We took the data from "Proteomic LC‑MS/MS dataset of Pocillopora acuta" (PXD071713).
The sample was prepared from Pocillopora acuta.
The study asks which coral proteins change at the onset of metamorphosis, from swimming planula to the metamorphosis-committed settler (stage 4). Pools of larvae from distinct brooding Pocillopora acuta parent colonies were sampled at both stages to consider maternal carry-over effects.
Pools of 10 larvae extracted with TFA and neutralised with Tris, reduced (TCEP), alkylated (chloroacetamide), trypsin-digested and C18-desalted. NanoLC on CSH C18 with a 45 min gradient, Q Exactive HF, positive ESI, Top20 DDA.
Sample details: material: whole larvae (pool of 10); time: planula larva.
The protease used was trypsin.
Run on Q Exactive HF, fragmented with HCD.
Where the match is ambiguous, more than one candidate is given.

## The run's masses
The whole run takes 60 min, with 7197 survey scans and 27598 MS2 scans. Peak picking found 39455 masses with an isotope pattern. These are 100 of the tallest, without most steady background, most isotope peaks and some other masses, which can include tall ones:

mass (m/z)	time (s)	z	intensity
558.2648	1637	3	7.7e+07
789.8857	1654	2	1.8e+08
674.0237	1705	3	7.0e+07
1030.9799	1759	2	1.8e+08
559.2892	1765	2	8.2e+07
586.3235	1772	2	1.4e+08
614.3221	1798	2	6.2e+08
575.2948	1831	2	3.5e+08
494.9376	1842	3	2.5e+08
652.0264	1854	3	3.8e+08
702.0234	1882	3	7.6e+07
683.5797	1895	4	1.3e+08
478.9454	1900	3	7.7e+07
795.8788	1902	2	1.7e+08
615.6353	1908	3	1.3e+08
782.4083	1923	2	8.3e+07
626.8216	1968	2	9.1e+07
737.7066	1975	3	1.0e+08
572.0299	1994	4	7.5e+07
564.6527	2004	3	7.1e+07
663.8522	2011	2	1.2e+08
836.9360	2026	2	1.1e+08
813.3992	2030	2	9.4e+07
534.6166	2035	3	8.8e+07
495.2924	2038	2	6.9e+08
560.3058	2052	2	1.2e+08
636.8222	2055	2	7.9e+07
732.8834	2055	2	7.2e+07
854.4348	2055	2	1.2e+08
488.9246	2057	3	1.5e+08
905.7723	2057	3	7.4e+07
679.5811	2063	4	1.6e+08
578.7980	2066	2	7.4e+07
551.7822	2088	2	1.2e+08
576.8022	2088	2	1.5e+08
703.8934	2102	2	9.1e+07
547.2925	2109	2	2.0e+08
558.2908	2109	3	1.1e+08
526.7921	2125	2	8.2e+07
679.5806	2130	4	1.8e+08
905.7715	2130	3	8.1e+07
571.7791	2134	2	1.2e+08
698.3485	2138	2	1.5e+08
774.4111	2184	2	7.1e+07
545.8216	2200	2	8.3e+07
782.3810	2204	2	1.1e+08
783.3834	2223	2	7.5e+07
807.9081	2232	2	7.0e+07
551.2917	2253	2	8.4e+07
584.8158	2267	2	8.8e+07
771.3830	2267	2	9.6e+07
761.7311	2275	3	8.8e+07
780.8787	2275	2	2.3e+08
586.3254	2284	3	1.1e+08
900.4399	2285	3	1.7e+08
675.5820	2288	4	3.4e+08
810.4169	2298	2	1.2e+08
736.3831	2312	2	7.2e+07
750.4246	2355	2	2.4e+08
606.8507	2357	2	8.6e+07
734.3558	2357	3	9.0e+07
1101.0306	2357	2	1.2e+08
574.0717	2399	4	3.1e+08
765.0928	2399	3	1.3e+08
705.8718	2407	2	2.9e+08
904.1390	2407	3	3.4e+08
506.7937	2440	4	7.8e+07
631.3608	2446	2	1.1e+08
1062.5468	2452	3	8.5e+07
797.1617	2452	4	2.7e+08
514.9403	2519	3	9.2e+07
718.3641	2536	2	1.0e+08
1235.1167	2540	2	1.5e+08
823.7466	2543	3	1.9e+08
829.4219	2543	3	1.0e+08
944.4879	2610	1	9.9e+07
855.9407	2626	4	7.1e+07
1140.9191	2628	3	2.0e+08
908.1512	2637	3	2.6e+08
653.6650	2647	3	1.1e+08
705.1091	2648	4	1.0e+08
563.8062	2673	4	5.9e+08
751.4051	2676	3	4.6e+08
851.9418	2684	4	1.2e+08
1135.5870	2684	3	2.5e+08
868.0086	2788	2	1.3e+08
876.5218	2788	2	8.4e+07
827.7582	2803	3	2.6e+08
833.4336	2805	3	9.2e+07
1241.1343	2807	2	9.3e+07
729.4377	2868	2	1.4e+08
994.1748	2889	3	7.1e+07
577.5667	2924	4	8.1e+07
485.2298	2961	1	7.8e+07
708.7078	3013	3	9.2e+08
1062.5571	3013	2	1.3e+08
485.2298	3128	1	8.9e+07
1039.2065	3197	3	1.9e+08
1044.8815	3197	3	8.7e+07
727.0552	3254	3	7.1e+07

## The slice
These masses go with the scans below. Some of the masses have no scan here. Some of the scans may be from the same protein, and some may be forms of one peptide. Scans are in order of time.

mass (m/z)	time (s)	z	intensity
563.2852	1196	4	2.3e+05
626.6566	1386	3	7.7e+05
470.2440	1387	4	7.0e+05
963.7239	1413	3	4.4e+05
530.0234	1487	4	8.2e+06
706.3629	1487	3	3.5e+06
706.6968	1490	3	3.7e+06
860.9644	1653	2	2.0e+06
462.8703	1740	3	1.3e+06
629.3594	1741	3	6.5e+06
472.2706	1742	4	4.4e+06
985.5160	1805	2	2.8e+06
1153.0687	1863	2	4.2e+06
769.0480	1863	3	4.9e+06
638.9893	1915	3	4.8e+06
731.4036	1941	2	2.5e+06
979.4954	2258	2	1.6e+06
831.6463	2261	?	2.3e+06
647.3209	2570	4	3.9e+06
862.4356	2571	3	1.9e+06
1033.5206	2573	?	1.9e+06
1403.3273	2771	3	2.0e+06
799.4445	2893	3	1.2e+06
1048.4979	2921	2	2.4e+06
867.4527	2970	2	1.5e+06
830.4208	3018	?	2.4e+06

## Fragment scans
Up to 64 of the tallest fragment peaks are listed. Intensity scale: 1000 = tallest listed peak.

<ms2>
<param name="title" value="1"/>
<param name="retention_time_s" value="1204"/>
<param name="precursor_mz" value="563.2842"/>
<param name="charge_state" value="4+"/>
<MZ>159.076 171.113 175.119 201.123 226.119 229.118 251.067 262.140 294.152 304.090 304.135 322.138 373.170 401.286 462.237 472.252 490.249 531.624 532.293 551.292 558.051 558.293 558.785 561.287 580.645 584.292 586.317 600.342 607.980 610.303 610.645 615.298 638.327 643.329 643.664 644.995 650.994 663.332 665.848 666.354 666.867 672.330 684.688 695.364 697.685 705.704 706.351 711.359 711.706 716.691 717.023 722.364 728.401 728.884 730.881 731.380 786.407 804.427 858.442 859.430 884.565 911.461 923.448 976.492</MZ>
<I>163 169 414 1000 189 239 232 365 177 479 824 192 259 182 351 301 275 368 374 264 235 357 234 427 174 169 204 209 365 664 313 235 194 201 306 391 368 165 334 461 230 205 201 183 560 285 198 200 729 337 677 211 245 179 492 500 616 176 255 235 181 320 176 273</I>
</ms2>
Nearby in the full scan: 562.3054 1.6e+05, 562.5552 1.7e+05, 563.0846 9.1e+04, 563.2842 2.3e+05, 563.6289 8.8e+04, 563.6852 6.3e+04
Top hit: TGYVYRNPEVFHGEKPAER via the M+1 peak
Reliability: very strong, 98%
Other candidates: nothing close
Annotated peaks:
175.119 → y1
472.252 → y4
600.342 → y5
786.407 → y7
462.237 → y8^2
610.303 → y15^3
643.329 → y16^3
697.685 → y17^3
716.691 → y18^3
159.076 → b2
322.138 → b3
722.364 → b6-H2O
643.664 → y16^3 13C
717.023 → y18^3 13C

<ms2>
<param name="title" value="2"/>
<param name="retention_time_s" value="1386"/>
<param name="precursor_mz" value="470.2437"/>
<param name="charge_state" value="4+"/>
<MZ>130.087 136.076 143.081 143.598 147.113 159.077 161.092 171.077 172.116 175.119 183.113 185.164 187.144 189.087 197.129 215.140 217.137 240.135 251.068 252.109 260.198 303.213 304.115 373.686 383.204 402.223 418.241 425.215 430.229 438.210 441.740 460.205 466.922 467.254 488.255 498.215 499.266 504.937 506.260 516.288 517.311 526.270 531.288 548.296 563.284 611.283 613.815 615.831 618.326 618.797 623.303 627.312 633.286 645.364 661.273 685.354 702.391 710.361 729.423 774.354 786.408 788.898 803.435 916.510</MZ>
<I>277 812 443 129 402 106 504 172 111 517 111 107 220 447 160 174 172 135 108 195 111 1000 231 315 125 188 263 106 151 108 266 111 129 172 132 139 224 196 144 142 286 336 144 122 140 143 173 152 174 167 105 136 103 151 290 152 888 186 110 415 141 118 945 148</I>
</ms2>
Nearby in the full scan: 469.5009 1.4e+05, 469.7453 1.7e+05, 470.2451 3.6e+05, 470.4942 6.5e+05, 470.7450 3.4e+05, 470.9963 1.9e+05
Top hit: STIGGHVM(ox)YLTGQVDKR
Reliability: very strong, 99%
Other candidates: nothing close
Annotated peaks:
175.119 → y1
303.213 → y2
418.241 → y3
517.311 → y4
645.364 → y5
702.391 → y6
803.435 → y7
402.223 → y7^2
916.510 → y8
613.815 → y10^2
488.255 → y12^3
788.898 → y14^2
526.270 → y14^3
189.087 → b2
143.598 → y2-NH3^2
685.354 → y6-NH3
786.408 → y7-NH3
531.288 → y9-H2O^2
171.077 → b2-H2O
161.092 → a2
159.077 → int. TG
187.144 → int. TI-CO
197.129 → int. TI-H2O
215.140 → int. TI
252.109 → int. GGH
136.076 → imm Y

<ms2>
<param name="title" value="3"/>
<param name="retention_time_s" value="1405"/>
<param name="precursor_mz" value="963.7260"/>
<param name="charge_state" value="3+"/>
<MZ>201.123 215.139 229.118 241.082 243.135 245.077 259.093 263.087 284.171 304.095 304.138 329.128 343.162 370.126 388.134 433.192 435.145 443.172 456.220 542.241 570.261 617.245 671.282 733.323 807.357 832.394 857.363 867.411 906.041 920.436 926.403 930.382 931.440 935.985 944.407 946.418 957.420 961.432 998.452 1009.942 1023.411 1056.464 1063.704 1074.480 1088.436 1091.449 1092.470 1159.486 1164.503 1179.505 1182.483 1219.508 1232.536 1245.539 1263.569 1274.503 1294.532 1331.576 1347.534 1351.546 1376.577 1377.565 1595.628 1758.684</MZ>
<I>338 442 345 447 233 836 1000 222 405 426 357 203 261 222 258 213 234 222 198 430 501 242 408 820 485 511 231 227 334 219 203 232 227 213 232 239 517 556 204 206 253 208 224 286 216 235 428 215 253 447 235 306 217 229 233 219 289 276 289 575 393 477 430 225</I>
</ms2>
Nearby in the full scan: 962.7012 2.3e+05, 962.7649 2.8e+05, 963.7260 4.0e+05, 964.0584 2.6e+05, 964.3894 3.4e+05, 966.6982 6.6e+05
Top hit: SSPAC(cam)NVEGQTYDEGDSMEVYNGDHK
Reliability: very strong, 99%
Other candidates: nothing close
Annotated peaks:
284.171 → y2
456.220 → y4
570.261 → y5
733.323 → y6
832.394 → y7
961.432 → y8
1092.470 → y9
1179.505 → y10
1351.546 → y12
1758.684 → y15
930.382 → y16^2
343.162 → b4
1294.532 → b12
1595.628 → b15
944.407 → y8-NH3
1074.480 → y9-H2O
329.128 → int. PAC(cam)
443.172 → int. PAC(cam)N
542.241 → int. PAC(cam)NV
671.282 → int. PAC(cam)NVE

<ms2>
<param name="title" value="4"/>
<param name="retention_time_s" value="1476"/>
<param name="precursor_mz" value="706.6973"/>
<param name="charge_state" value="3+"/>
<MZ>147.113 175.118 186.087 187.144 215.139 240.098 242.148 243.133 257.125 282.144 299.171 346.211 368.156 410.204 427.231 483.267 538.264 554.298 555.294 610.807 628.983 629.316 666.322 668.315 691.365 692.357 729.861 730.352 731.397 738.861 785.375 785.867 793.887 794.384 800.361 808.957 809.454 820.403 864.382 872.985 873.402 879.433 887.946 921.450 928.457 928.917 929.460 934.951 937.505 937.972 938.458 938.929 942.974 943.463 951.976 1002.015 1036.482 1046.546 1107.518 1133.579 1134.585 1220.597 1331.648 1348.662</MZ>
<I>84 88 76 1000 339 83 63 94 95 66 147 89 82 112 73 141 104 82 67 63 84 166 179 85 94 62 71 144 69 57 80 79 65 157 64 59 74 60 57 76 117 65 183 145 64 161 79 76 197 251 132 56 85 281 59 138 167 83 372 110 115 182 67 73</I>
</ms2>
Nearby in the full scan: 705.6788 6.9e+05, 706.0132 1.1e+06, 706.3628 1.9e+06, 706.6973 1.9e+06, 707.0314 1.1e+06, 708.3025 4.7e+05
Top hit: TIQGLQQQIADTEHAHAQK via the M+1 peak
Reliability: very strong, 99%
Other candidates: nothing close
Annotated peaks:
147.113 → y1
346.211 → y3
483.267 → y4
554.298 → y5
691.365 → y6
820.403 → y7
921.450 → y8
1036.482 → y9
1107.518 → y10
1220.597 → y11
610.807 → y11^2
1348.662 → y12
738.861 → y13^2
887.946 → y16^2
951.976 → y17^2
215.139 → b2
1331.648 → y12-NH3
666.322 → y12-NH3^2
729.861 → y13-H2O^2
730.352 → y13-NH3^2
793.887 → y14-H2O^2
794.384 → y14-NH3^2
879.433 → y16-NH3^2
942.974 → y17-H2O^2
943.463 → y17-NH3^2
187.144 → a2
186.087 → int. QG
242.148 → int. IQ
257.125 → int. QQ
299.171 → int. IQG
368.156 → int. TEH
427.231 → int. QGLQ

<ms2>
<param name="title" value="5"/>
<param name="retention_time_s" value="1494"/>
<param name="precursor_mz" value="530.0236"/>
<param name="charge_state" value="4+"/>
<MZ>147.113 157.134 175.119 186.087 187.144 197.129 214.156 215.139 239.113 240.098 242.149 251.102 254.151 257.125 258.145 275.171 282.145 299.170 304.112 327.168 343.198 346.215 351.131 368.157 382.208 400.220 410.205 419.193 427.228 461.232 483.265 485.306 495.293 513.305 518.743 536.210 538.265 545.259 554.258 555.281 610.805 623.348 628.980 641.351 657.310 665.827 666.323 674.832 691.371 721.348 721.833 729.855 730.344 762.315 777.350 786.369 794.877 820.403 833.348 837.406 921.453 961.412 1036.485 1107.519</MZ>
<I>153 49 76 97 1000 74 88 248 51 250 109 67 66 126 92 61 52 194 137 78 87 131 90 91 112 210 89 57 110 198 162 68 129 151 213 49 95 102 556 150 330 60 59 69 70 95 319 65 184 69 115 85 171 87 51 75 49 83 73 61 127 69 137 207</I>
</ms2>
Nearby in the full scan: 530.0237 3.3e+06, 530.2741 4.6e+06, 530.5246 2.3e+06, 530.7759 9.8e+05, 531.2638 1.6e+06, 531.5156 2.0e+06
Top hit: TIQGLQQQIADTEHAHAQK
Reliability: very strong, 99%
Other candidates: nothing close
Annotated peaks:
147.113 → y1
275.171 → y2
346.215 → y3
483.265 → y4
691.371 → y6
820.403 → y7
921.453 → y8
461.232 → y8^2
1036.485 → y9
518.743 → y9^2
1107.519 → y10
554.258 → y10^2
610.805 → y11^2
674.832 → y12^2
215.139 → b2
343.198 → b3
400.220 → b4
513.305 → b5
641.351 → b6
258.145 → y2-NH3
545.259 → y10-H2O^2
665.827 → y12-H2O^2
666.323 → y12-NH3^2
729.855 → y13-H2O^2
730.344 → y13-NH3^2
197.129 → b2-H2O
382.208 → b4-H2O
495.293 → b5-H2O
623.348 → b6-H2O
187.144 → a2
485.306 → a5
186.087 → int. QG
214.156 → int. IQ-CO
242.149 → int. IQ
257.125 → int. QQ
299.170 → int. IQG
368.157 → int. TEH
427.228 → int. QGLQ

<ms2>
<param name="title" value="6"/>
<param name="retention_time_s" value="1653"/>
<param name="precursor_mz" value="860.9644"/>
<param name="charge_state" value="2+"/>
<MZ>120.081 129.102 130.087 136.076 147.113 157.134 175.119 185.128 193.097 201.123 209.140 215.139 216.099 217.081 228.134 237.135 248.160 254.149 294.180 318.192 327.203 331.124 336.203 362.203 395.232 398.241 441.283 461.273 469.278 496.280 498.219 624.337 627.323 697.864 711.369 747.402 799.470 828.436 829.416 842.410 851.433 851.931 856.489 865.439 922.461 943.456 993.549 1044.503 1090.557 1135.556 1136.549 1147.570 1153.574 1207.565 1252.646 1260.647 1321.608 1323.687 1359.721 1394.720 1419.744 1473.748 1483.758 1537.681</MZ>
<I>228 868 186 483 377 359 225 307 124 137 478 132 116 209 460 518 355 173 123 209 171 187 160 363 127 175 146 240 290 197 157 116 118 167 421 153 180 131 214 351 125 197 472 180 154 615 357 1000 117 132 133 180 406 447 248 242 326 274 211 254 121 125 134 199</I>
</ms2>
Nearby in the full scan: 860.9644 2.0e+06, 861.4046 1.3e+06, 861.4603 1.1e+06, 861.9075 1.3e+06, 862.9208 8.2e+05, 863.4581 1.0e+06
Top hit: GGIVAAVC(cam)HGPAGIVNTK
Reliability: very strong, 99%
Other candidates: nothing close
Annotated peaks:
147.113 → y1
248.160 → y2
362.203 → y3
461.273 → y4
799.470 → y8
856.489 → y9
993.549 → y10
1153.574 → y11
1252.646 → y12
1323.687 → y13
1394.720 → y14
697.864 → y14^2
747.402 → y15^2
228.134 → b3
327.203 → b4
398.241 → b5
469.278 → b6
865.439 → b9
922.461 → b10
1090.557 → b12
1147.570 → b13
1260.647 → b14
1359.721 → b15
1473.748 → b16
129.102 → y1-H2O
130.087 → y1-NH3
1136.549 → y11-NH3
441.283 → a6
Probably co-isolated: ALSENYTTMSQTTFK (2+, m/z 861.40): b2 185.128, y2 294.180, y3 395.232, y4 496.280, y5 624.337, y6 711.369, y7 842.410, y8 943.456, y9 1044.503, y10 1207.565, y11 1321.608, y13 1537.681

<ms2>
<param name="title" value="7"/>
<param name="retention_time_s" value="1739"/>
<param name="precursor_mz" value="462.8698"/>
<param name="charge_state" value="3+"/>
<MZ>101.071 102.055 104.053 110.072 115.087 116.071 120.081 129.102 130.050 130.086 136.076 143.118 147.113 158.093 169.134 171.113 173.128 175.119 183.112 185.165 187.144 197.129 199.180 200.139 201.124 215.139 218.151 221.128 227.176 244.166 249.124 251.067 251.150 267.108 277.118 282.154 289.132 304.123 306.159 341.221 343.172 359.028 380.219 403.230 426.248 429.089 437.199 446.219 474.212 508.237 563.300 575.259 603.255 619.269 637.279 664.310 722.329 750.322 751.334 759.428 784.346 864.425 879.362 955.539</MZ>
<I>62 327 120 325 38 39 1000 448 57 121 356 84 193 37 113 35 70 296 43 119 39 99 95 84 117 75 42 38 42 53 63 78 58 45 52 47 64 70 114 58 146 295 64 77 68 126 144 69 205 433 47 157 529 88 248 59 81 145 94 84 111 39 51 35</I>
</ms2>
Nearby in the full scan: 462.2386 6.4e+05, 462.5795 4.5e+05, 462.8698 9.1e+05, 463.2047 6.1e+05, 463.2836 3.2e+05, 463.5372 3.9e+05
Top hit: RGEMEFEAMMR
Reliability: very strong, 99%
Other candidates: nothing close
Annotated peaks:
175.119 → y1
306.159 → y2
437.199 → y3
508.237 → y4
637.279 → y5
784.346 → y6
343.172 → b3
474.212 → b4
603.255 → b5
750.322 → b6
879.362 → b7
158.093 → y1-NH3
289.132 → y2-NH3
619.269 → y5-H2O
446.219 → a4
575.259 → a5
722.329 → a6
249.124 → int. EF-CO
277.118 → int. EF
102.055 → imm E
104.053 → imm M
120.081 → imm F

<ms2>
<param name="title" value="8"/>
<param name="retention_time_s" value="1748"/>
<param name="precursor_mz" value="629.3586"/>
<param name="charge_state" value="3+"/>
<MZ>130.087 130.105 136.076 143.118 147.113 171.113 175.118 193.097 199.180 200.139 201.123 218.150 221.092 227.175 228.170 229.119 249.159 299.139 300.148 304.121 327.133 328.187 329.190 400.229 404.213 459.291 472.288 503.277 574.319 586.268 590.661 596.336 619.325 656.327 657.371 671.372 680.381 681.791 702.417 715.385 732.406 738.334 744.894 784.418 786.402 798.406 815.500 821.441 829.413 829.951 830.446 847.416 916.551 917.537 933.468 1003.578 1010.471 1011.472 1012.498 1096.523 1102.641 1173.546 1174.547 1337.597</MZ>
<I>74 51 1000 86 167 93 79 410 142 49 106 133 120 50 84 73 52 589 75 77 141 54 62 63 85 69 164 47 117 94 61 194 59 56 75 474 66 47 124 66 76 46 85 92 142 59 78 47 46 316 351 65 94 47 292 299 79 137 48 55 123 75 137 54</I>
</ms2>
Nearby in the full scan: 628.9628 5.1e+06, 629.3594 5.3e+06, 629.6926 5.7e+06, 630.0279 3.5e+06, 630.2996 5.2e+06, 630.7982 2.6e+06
Top hit: VKGLEEQVSTLKDQLAK
Reliability: very strong, 99%
Other candidates: nothing close
Annotated peaks:
147.113 → y1
218.150 → y2
459.291 → y4
574.319 → y5
702.417 → y6
815.500 → y7
916.551 → y8
1003.578 → y9
1102.641 → y10
680.381 → y12^2
744.894 → y13^2
829.951 → y15^2
596.336 → y16^3
228.170 → b2
784.418 → b7
130.087 → y1-NH3
200.139 → y2-H2O
201.123 → y2-NH3
671.372 → y12-H2O^2
821.441 → y15-NH3^2
830.446 → y15^2 13C

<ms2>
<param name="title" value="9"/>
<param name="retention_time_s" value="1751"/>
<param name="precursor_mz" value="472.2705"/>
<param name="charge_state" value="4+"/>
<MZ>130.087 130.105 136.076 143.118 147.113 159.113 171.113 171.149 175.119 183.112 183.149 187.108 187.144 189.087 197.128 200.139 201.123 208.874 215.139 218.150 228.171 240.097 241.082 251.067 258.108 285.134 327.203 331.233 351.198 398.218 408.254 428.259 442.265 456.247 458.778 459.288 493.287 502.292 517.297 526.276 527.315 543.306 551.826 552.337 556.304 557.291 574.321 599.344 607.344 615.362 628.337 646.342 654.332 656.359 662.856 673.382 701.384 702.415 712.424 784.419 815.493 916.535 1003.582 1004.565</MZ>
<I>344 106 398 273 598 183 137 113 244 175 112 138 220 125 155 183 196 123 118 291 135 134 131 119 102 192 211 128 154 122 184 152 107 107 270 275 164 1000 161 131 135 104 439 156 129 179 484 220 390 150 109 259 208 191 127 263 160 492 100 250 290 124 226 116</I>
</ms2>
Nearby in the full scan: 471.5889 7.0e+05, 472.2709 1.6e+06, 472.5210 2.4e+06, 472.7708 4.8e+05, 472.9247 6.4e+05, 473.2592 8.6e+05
Same neutral mass as scan 8, in a different charge state and at about the same time. The peaks in common include scan 8's y1, y2, y4, y5, y6, y7, y8 and y9.
Top hit: VKGLEEQVSTLKDQLAK
Reliability: very strong, 99%
Other candidates: nothing close
Annotated peaks:
147.113 → y1
218.150 → y2
331.233 → y3
459.288 → y4
574.321 → y5
702.415 → y6
815.493 → y7
408.254 → y7^2
916.535 → y8
458.778 → y8^2
1003.582 → y9
502.292 → y9^2
551.826 → y10^2
228.171 → b2
527.315 → b5
656.359 → b6
784.419 → b7
130.087 → y1-NH3
200.139 → y2-H2O
201.123 → y2-NH3
442.265 → y4-NH3
556.304 → y5-H2O
557.291 → y5-NH3
493.287 → y9-H2O^2
543.306 → y10-NH3^2
607.344 → y11-NH3^2
143.118 → int. GL-CO
159.113 → int. VS-CO
171.113 → int. GL
187.108 → int. VS
187.144 → int. TL-CO
189.087 → int. ST
197.128 → int. TL-H2O
215.139 → int. TL
240.097 → int. EQ-H2O
258.108 → int. EQ

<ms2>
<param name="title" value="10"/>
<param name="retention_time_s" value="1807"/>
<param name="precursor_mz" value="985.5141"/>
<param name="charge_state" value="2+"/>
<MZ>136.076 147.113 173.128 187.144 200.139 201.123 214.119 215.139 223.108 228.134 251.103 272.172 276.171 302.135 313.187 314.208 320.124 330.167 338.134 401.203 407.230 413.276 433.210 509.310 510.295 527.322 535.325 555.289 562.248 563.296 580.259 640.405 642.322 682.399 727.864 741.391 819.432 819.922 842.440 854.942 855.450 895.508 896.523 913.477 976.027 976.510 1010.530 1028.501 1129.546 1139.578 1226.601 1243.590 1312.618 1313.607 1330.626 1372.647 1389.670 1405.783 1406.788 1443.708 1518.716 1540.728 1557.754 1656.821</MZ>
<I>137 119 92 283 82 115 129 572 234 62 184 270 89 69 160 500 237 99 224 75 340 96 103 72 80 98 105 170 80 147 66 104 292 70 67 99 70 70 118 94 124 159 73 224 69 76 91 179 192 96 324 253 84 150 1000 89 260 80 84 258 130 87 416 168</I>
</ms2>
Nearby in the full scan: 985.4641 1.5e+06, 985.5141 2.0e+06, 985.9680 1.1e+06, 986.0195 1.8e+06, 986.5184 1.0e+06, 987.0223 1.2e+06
Top hit: TIVVNISNTDATVSGPEPR
Reliability: very strong, 99%
Other candidates: nothing close
Annotated peaks:
272.172 → y2
555.289 → y5
642.322 → y6
741.391 → y7
842.440 → y8
913.477 → y9
1028.501 → y10
1129.546 → y11
1243.590 → y12
1330.626 → y13
1443.708 → y14
1557.754 → y15
1656.821 → y16
215.139 → b2
314.208 → b3
413.276 → b4
527.322 → b5
640.405 → b6
1312.618 → y13-H2O
1313.607 → y13-NH3
1540.728 → y15-NH3
509.310 → b5-H2O
510.295 → b5-NH3
187.144 → a2
976.510 → parent-H2O^2
173.128 → int. IS-CO
200.139 → int. NI-CO
201.123 → int. IS
214.119 → int. VN
228.134 → int. NI
313.187 → int. VVN
Probably co-isolated: SYSLEYSEDGGVFKPYK (2+, m/z 984.96): y1 147.113, b2 251.103, b3 338.134, y3 407.230, y4 535.325, b5 580.259, y8 895.508, y9 1010.530, y10 1139.578, y11 1226.601, y12 1389.670, y13 1518.716

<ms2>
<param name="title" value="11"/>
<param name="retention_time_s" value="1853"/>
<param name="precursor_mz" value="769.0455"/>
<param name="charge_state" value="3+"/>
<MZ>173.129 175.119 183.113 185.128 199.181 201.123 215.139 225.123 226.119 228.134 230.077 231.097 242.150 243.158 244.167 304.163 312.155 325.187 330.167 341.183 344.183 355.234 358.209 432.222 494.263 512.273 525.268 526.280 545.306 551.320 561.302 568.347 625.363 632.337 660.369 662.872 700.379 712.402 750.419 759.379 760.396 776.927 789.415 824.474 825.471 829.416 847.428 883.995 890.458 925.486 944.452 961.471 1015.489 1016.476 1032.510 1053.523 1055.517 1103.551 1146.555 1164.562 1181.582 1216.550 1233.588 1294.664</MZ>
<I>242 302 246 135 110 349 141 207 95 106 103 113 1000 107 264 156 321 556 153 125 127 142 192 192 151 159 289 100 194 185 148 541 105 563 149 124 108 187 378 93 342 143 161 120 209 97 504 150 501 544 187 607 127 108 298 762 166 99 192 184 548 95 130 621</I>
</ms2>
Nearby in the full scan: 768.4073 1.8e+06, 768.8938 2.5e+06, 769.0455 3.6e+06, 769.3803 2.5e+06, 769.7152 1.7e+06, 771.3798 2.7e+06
Top hit: VTELSLSLNDSNANSQSLQER
Reliability: very strong, 99%
Other candidates: nothing close
Annotated peaks:
175.119 → y1
304.163 → y2
432.222 → y3
545.306 → y4
632.337 → y5
760.396 → y6
847.428 → y7
961.471 → y8
1032.510 → y9
1146.555 → y10
1233.588 → y11
201.123 → b2
330.167 → b3
829.416 → y7-H2O
944.452 → y8-NH3
1015.489 → y9-NH3
1216.550 → y11-NH3
183.113 → b2-H2O
312.155 → b3-H2O
512.273 → b5-H2O
625.363 → b6-H2O
825.471 → b8-H2O
1055.517 → b10-NH3
173.129 → a2
344.183 → int. TEL
Probably co-isolated: LQIQYTEVEGSIR (2+, m/z 768.40): b2 242.150, b3 355.234, y5 561.302, y6 660.369, y7 789.415, y8 890.458, y9 1053.523, y10 1181.582, y11 1294.664

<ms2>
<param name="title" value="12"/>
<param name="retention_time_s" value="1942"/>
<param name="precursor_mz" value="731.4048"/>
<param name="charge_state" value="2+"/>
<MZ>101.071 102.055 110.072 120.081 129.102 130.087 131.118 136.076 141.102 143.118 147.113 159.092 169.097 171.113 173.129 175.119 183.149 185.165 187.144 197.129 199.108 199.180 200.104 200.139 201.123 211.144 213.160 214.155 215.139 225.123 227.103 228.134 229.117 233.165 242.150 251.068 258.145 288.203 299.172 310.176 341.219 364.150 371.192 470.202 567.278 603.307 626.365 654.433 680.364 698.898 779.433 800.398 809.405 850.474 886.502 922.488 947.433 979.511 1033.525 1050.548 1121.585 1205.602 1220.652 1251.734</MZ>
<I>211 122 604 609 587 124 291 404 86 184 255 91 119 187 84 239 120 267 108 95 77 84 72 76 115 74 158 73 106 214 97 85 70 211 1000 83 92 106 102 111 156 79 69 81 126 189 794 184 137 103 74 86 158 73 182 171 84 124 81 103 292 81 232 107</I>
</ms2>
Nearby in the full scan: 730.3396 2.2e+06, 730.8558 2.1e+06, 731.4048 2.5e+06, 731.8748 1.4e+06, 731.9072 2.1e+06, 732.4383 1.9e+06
Top hit: LQVAQLEIQEYK
Reliability: strong, 90%
Other candidates: nothing close
Annotated peaks:
147.113 → y1
310.176 → y2
567.278 → y4
680.364 → y5
809.405 → y6
922.488 → y7
1050.548 → y8
1121.585 → y9
1220.652 → y10
242.150 → b2
341.219 → b3
129.102 → y1-H2O
130.087 → y1-NH3
1033.525 → y8-NH3
225.123 → b2-NH3
214.155 → a2
299.172 → int. QVA
371.192 → int. QLE
101.071 → imm Q
102.055 → imm E
136.076 → imm Y
Probably co-isolated: GLSPEEADLQYLK (2+, m/z 731.88): b2 171.113, b3 258.145, y6 779.433, y8 979.511, y10 1205.602

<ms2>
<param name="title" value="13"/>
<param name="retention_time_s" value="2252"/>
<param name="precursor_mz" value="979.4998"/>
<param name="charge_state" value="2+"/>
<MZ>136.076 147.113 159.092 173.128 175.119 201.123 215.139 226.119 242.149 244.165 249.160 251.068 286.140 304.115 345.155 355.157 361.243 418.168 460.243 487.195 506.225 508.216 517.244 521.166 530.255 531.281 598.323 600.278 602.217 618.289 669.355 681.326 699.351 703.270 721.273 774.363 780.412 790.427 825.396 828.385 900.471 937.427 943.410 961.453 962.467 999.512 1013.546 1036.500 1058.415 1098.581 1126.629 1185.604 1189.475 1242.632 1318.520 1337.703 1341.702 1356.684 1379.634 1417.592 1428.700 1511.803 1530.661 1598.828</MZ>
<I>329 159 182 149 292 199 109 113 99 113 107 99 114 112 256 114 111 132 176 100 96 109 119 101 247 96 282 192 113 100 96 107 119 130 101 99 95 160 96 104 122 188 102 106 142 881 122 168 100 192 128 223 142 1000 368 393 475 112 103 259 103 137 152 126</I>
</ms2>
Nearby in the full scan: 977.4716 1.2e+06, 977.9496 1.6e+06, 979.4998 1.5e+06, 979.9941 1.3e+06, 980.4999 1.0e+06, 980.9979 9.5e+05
Top hit: TGWYLPELAHPYHVFK
Reliability: strong, 90%
Other candidates: nothing close
Annotated peaks:
147.113 → y1
790.427 → y6
1337.703 → y11
669.355 → y11^2
900.471 → y14^2
345.155 → b3
508.216 → b4
1428.700 → b12
136.076 → imm Y
159.092 → imm W
Probably co-isolated: GLSTALVEMDDFSSGTSSR (2+, m/z 980.45): y1 175.119, y8 828.385, y9 943.410, y11 1189.475, y12 1318.520, y13 1417.592

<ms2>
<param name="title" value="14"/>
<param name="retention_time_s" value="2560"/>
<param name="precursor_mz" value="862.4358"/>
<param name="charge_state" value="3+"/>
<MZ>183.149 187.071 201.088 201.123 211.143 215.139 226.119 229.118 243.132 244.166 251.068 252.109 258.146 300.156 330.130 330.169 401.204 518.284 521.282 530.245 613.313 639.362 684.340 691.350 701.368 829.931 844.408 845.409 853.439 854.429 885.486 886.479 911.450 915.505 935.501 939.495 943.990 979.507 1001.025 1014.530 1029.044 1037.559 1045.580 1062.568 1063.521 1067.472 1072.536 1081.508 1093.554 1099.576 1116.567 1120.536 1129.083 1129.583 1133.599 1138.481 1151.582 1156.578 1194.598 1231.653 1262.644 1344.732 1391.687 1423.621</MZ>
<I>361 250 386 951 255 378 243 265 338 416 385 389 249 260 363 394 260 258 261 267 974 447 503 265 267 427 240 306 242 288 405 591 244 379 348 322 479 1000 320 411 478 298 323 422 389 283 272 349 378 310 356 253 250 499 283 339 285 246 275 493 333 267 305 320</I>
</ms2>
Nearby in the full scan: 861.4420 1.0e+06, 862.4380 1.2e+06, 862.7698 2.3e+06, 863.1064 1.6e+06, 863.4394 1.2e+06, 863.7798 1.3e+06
Top hit: NHGIVIC(cam)GETIEEAFYLAHNAVK
Reliability: strong, 90%
Other candidates: nothing close
Annotated peaks:
639.362 → y6
915.505 → y8
1062.568 → y9
1133.599 → y10
1262.644 → y11
1391.687 → y12
252.109 → b2
521.282 → b5
1081.508 → b10
1194.598 → b11
1116.567 → y10-NH3

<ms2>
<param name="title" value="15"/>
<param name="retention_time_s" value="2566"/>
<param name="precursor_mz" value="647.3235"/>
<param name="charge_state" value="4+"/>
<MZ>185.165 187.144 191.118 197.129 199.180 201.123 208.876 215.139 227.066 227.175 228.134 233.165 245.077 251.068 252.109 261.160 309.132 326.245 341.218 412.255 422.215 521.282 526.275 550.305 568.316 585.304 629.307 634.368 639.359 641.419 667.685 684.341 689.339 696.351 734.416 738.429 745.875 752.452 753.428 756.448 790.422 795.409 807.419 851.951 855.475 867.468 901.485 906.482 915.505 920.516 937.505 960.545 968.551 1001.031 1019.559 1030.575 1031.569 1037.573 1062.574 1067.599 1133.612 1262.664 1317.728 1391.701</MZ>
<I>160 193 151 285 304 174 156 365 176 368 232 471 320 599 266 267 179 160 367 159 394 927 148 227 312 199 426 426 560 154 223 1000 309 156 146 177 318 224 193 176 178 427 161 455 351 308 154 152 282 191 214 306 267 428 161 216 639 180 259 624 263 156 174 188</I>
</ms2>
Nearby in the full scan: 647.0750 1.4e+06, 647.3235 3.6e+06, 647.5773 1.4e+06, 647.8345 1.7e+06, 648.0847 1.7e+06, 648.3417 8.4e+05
Top hit: NHGIVIC(cam)GETIEEAFYLAHNAVK via the M+1 peak
Reliability: very strong, 99%
Other candidates: nothing close
Annotated peaks:
568.316 → y5
639.359 → y6
752.452 → y7
915.505 → y8
1062.574 → y9
1133.612 → y10
1262.664 → y11
1391.701 → y12
696.351 → y12^2
252.109 → b2
309.132 → b3
422.215 → b4
521.282 → b5
634.368 → b6
326.245 → int. IVI

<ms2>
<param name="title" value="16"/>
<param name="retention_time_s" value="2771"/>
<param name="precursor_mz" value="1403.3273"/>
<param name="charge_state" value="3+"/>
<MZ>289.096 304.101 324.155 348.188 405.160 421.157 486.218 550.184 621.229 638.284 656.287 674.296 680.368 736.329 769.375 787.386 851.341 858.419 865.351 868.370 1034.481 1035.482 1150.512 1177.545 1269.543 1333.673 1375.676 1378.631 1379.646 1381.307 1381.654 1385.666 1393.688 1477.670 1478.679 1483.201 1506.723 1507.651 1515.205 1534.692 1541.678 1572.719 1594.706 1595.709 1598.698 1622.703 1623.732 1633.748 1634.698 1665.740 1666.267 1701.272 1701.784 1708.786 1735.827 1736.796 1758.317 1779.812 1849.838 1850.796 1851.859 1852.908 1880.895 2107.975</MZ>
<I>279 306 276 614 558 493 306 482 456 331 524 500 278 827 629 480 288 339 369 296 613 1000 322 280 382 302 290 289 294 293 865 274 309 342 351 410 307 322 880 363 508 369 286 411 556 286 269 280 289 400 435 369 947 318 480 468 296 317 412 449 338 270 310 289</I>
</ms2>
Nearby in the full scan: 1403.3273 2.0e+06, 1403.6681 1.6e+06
Top hit: ATETTSTIASVDPAKFDVIFYVGGHGPM(ox)FDLADC(cam)EVSNK via the M+2 peak
Reliability: moderate, 80%
Other candidates: ATETTSTIASVDPAKFDVIFYVGGHGP(ox)MFDLADC(cam)EVSNK via the M+2 peak (very weak, 5%)
The site of the modification is ambiguous.
Annotated peaks for the first candidate:
348.188 → y3
736.329 → y6
851.341 → y7
1035.482 → y9
1150.512 → y10
1541.678 → y13
1598.698 → y14
868.370 → y15^2
1515.205 → y27^2
1572.719 → y28^2
1701.272 → y31^2
1851.859 → y34^2
1177.545 → b12
1735.827 → b17
1483.201 → y27-CH4SO^2
1506.723 → y27-NH3^2
486.218 → b5-H2O
674.296 → b7-H2O
787.386 → b8-H2O
858.419 → b9-H2O
1701.784 → y31^2 13C

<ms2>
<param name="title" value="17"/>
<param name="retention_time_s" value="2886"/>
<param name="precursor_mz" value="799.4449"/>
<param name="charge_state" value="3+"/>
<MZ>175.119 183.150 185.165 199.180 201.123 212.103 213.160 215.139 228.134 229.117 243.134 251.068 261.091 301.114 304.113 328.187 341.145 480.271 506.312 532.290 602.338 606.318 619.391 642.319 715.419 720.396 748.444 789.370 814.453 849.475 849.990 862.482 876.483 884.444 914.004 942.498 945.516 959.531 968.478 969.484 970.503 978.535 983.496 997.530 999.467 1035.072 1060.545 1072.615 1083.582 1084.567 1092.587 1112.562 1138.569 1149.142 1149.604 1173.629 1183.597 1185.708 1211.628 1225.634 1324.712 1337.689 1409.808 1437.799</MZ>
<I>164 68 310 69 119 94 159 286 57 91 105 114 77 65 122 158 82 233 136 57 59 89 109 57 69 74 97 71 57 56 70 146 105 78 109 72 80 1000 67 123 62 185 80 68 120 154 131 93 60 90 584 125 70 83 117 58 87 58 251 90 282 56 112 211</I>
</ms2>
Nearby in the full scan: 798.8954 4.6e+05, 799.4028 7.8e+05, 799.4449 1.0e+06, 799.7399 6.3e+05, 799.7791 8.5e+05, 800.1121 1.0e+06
Top hit: VLDLEENRLELLPNEIAFLR
Reliability: very strong, 99%
Other candidates: nothing close
Annotated peaks:
175.119 → y1
506.312 → y4
619.391 → y5
748.444 → y6
862.482 → y7
959.531 → y8
480.271 → y8^2
1072.615 → y9
1185.708 → y10
914.004 → y15^2
978.535 → y16^2
1035.072 → y17^2
1092.587 → y18^2
1149.142 → y19^2
213.160 → b2
328.187 → b3
1211.628 → b10
606.318 → b10^2
1324.712 → b11
1437.799 → b12
942.498 → y8-NH3
1409.808 → y12-H2O
1083.582 → y18-H2O^2
185.165 → a2
201.123 → int. LD-CO
212.103 → int. PN
215.139 → int. LE-CO
229.117 → int. LD
243.134 → int. LE
341.145 → int. PNE

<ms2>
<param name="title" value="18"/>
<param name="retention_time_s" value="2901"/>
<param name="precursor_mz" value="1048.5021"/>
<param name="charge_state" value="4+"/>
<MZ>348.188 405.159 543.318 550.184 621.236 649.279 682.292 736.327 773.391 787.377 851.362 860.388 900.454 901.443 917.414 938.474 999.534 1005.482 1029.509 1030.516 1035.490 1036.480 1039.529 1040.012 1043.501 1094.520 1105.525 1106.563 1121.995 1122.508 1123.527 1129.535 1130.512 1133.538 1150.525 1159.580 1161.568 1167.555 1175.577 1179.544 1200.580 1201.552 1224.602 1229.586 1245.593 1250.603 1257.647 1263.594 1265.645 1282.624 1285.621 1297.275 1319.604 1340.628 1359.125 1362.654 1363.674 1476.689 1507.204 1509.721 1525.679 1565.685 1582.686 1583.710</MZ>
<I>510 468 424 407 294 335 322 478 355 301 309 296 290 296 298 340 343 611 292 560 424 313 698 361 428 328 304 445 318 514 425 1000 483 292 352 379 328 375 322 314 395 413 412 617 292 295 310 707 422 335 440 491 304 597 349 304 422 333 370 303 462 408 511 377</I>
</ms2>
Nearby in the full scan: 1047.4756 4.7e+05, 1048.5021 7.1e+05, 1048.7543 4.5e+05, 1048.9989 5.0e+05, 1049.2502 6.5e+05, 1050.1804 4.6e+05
Top hit: ATETTSTIASVDPAKFDVIFYVGGHGPMFDLADC(cam)EVSNK via the M+1 peak
Reliability: strong, 90%
Other candidates: nothing close
Annotated peaks:
348.188 → y3
736.327 → y6
851.362 → y7
1035.490 → y9
1150.525 → y10
649.279 → y11^2
1525.679 → y13
1582.686 → y14
860.388 → y15^2
917.414 → y17^2
1121.995 → y20^2
1359.125 → y24^2
1507.204 → y27^2
1043.501 → y28^3
1105.525 → y30^3
1200.580 → y33^3
1229.586 → y34^3
1565.685 → y14-NH3
787.377 → b8-H2O
1039.529 → b20-NH3^2

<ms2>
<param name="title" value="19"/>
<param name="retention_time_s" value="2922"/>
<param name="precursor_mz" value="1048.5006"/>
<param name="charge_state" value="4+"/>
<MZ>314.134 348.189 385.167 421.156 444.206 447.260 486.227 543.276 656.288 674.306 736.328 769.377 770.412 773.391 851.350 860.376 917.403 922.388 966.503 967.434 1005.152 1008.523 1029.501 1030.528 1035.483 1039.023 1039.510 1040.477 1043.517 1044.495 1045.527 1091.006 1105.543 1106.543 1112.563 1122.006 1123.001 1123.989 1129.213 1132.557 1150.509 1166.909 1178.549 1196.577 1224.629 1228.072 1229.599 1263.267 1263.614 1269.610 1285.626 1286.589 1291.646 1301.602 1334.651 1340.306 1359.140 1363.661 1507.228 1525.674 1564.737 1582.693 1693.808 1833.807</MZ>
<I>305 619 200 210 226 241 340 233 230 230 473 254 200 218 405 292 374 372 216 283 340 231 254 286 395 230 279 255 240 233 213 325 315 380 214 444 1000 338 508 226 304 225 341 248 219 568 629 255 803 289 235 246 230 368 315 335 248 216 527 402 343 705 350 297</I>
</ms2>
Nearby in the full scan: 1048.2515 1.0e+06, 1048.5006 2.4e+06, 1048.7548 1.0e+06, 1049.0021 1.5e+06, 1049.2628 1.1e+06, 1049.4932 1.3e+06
Top hit: ATETTSTIASVDPAKFDVIFYVGGHGPMFDLADC(cam)EVSNK via the M+1 peak
Reliability: very strong, 99%
Other candidates: nothing close
Annotated peaks:
348.189 → y3
447.260 → y4
736.328 → y6
851.350 → y7
922.388 → y8
1035.483 → y9
1150.509 → y10
1525.674 → y13
1582.693 → y14
860.376 → y15^2
1833.807 → y17
917.403 → y17^2
1122.006 → y20^2
1178.549 → y21^2
1228.072 → y22^2
1359.140 → y24^2
1507.228 → y27^2
1005.152 → y27^3
1564.737 → y28^2
1105.543 → y30^3
1129.213 → y31^3
1166.909 → y32^3
1229.599 → y34^3
1263.267 → y35^3
385.167 → b4-H2O
486.227 → b5-H2O
674.306 → b7-H2O
1039.023 → b20-H2O^2
1039.510 → b20-NH3^2

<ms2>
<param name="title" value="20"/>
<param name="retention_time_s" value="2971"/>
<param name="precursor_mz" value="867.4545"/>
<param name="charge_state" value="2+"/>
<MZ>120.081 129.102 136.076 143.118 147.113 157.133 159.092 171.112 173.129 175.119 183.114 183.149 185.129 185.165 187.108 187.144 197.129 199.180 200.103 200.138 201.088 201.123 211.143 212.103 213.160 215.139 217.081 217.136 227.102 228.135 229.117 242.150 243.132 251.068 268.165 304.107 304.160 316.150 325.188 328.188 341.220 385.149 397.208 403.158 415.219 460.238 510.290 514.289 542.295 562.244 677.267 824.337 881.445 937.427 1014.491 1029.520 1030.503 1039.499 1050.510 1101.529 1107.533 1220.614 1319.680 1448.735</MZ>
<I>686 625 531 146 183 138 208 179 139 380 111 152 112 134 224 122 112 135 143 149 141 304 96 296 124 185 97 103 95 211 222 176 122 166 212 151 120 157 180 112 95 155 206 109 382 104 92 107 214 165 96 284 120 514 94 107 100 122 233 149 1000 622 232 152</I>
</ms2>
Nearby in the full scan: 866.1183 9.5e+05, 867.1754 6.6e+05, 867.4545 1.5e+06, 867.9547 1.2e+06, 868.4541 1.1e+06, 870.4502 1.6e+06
Top hit: VSVEVLGIIFDEEER
Reliability: very strong, 99%
Other candidates: nothing close
Annotated peaks:
175.119 → y1
304.160 → y2
562.244 → y4
677.267 → y5
824.337 → y6
937.427 → y7
1050.510 → y8
1107.533 → y9
1220.614 → y10
1319.680 → y11
1448.735 → y12
187.108 → b2
415.219 → b4
514.289 → b5
268.165 → b3-H2O
397.208 → b4-H2O
143.118 → int. LG-CO
171.112 → int. LG
185.165 → int. VL-CO
201.123 → int. VE-CO
213.160 → int. VL
229.117 → int. VE
316.150 → int. SVE
328.188 → int. VEV
120.081 → imm F

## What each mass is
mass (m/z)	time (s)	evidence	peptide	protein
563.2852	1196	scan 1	TGYVYRNPEVFHGEKPAER via the M+1 peak	Class II aldolase/adducin N-terminal domain-containing protein (A0A3M6V6J9)
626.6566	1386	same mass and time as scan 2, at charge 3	STIGGHVM(ox)YLTGQVDKR	Tr-type G domain-containing protein (A0A3M6UGD7)
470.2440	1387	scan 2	STIGGHVM(ox)YLTGQVDKR	Tr-type G domain-containing protein (A0A3M6UGD7)
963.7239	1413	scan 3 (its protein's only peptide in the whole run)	SSPAC(cam)NVEGQTYDEGDSMEVYNGDHK	VWFC domain-containing protein (A0AAU9WV96) (rests on one peptide)
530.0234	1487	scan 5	TIQGLQQQIADTEHAHAQK	Rootletin-like coiled-coil domain-containing protein (A0A3M6V0K0)
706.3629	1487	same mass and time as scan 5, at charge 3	TIQGLQQQIADTEHAHAQK	Rootletin-like coiled-coil domain-containing protein (A0A3M6V0K0)
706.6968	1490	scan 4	TIQGLQQQIADTEHAHAQK via the M+1 peak	Rootletin-like coiled-coil domain-containing protein (A0A3M6V0K0)
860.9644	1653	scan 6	GGIVAAVC(cam)HGPAGIVNTK	DJ-1/PfpI domain-containing protein (A0AAU9WCP5)
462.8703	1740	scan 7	RGEMEFEAMMR	Class II aldolase/adducin N-terminal domain-containing protein (A0A3M6V6J9)
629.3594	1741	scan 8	VKGLEEQVSTLKDQLAK	Rootletin-like coiled-coil domain-containing protein (A0A3M6V0K0)
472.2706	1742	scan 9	VKGLEEQVSTLKDQLAK	Rootletin-like coiled-coil domain-containing protein (A0A3M6V0K0)
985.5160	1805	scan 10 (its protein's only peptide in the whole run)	TIVVNISNTDATVSGPEPR	Uncharacterized protein (A0AAU9X1S8) (rests on one peptide)
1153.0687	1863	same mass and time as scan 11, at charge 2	VTELSLSLNDSNANSQSLQER	Rootletin-like coiled-coil domain-containing protein (A0A3M6V0K0)
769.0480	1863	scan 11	VTELSLSLNDSNANSQSLQER	Rootletin-like coiled-coil domain-containing protein (A0A3M6V0K0)
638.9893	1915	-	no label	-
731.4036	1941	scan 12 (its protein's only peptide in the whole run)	LQVAQLEIQEYK	cGMP-dependent protein kinase interacting domain-containing protein (A0A3M6TTF0) (rests on one peptide)
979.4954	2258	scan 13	TGWYLPELAHPYHVFK	DJ-1/PfpI domain-containing protein (A0AAU9WCP5)
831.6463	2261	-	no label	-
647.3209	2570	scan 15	NHGIVIC(cam)GETIEEAFYLAHNAVK via the M+1 peak	Class II aldolase/adducin N-terminal domain-containing protein (A0A3M6V6J9)
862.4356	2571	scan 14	NHGIVIC(cam)GETIEEAFYLAHNAVK	Class II aldolase/adducin N-terminal domain-containing protein (A0A3M6V6J9)
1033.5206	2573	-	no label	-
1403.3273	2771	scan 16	ATETTSTIASVDPAKFDVIFYVGGHGPM(ox)FDLADC(cam)EVSNK via the M+2 peak (site uncertain)	DJ-1/PfpI domain-containing protein (A0AAU9WCP5)
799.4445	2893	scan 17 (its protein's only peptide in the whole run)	VLDLEENRLELLPNEIAFLR	Disease resistance R13L4/SHOC-2-like LRR domain-containing protein (A0A3M6UB60) (rests on one peptide)
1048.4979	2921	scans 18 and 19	ATETTSTIASVDPAKFDVIFYVGGHGPMFDLADC(cam)EVSNK via the M+1 peak	DJ-1/PfpI domain-containing protein (A0AAU9WCP5)
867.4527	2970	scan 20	VSVEVLGIIFDEEER	Tr-type G domain-containing protein (A0A3M6UGD7)
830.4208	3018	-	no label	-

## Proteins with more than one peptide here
- Scans 1, 7, 14 and 15: 3 peptides of Class II aldolase/adducin N-terminal domain-containing protein (pdam_00003556, A0A3M6V6J9, Pocillopora damicornis). These scans cover residues 277-299, 346-356 and 365-383 of its 593 residues.
- Scans 2 and 20: 2 peptides of Tr-type G domain-containing protein (pdam_00004235, A0A3M6UGD7, Pocillopora damicornis). These scans cover residues 161-177 and 393-407 of its 539 residues.
- Scans 4, 5, 8, 9 and 11: 3 peptides of Rootletin-like coiled-coil domain-containing protein (pdam_00009995, A0A3M6V0K0, Pocillopora damicornis). These scans cover residues 1757-1777, 1952-1970 and 2011-2027 of its 2148 residues.
- Scans 6, 13, 16, 18 and 19: 3 peptides of DJ-1/PfpI domain-containing protein (PMEA_00004279, A0AAU9WCP5, Pocillopora meandrina). These scans cover residues 51-66, 109-147 and 156-173 of its 258 residues.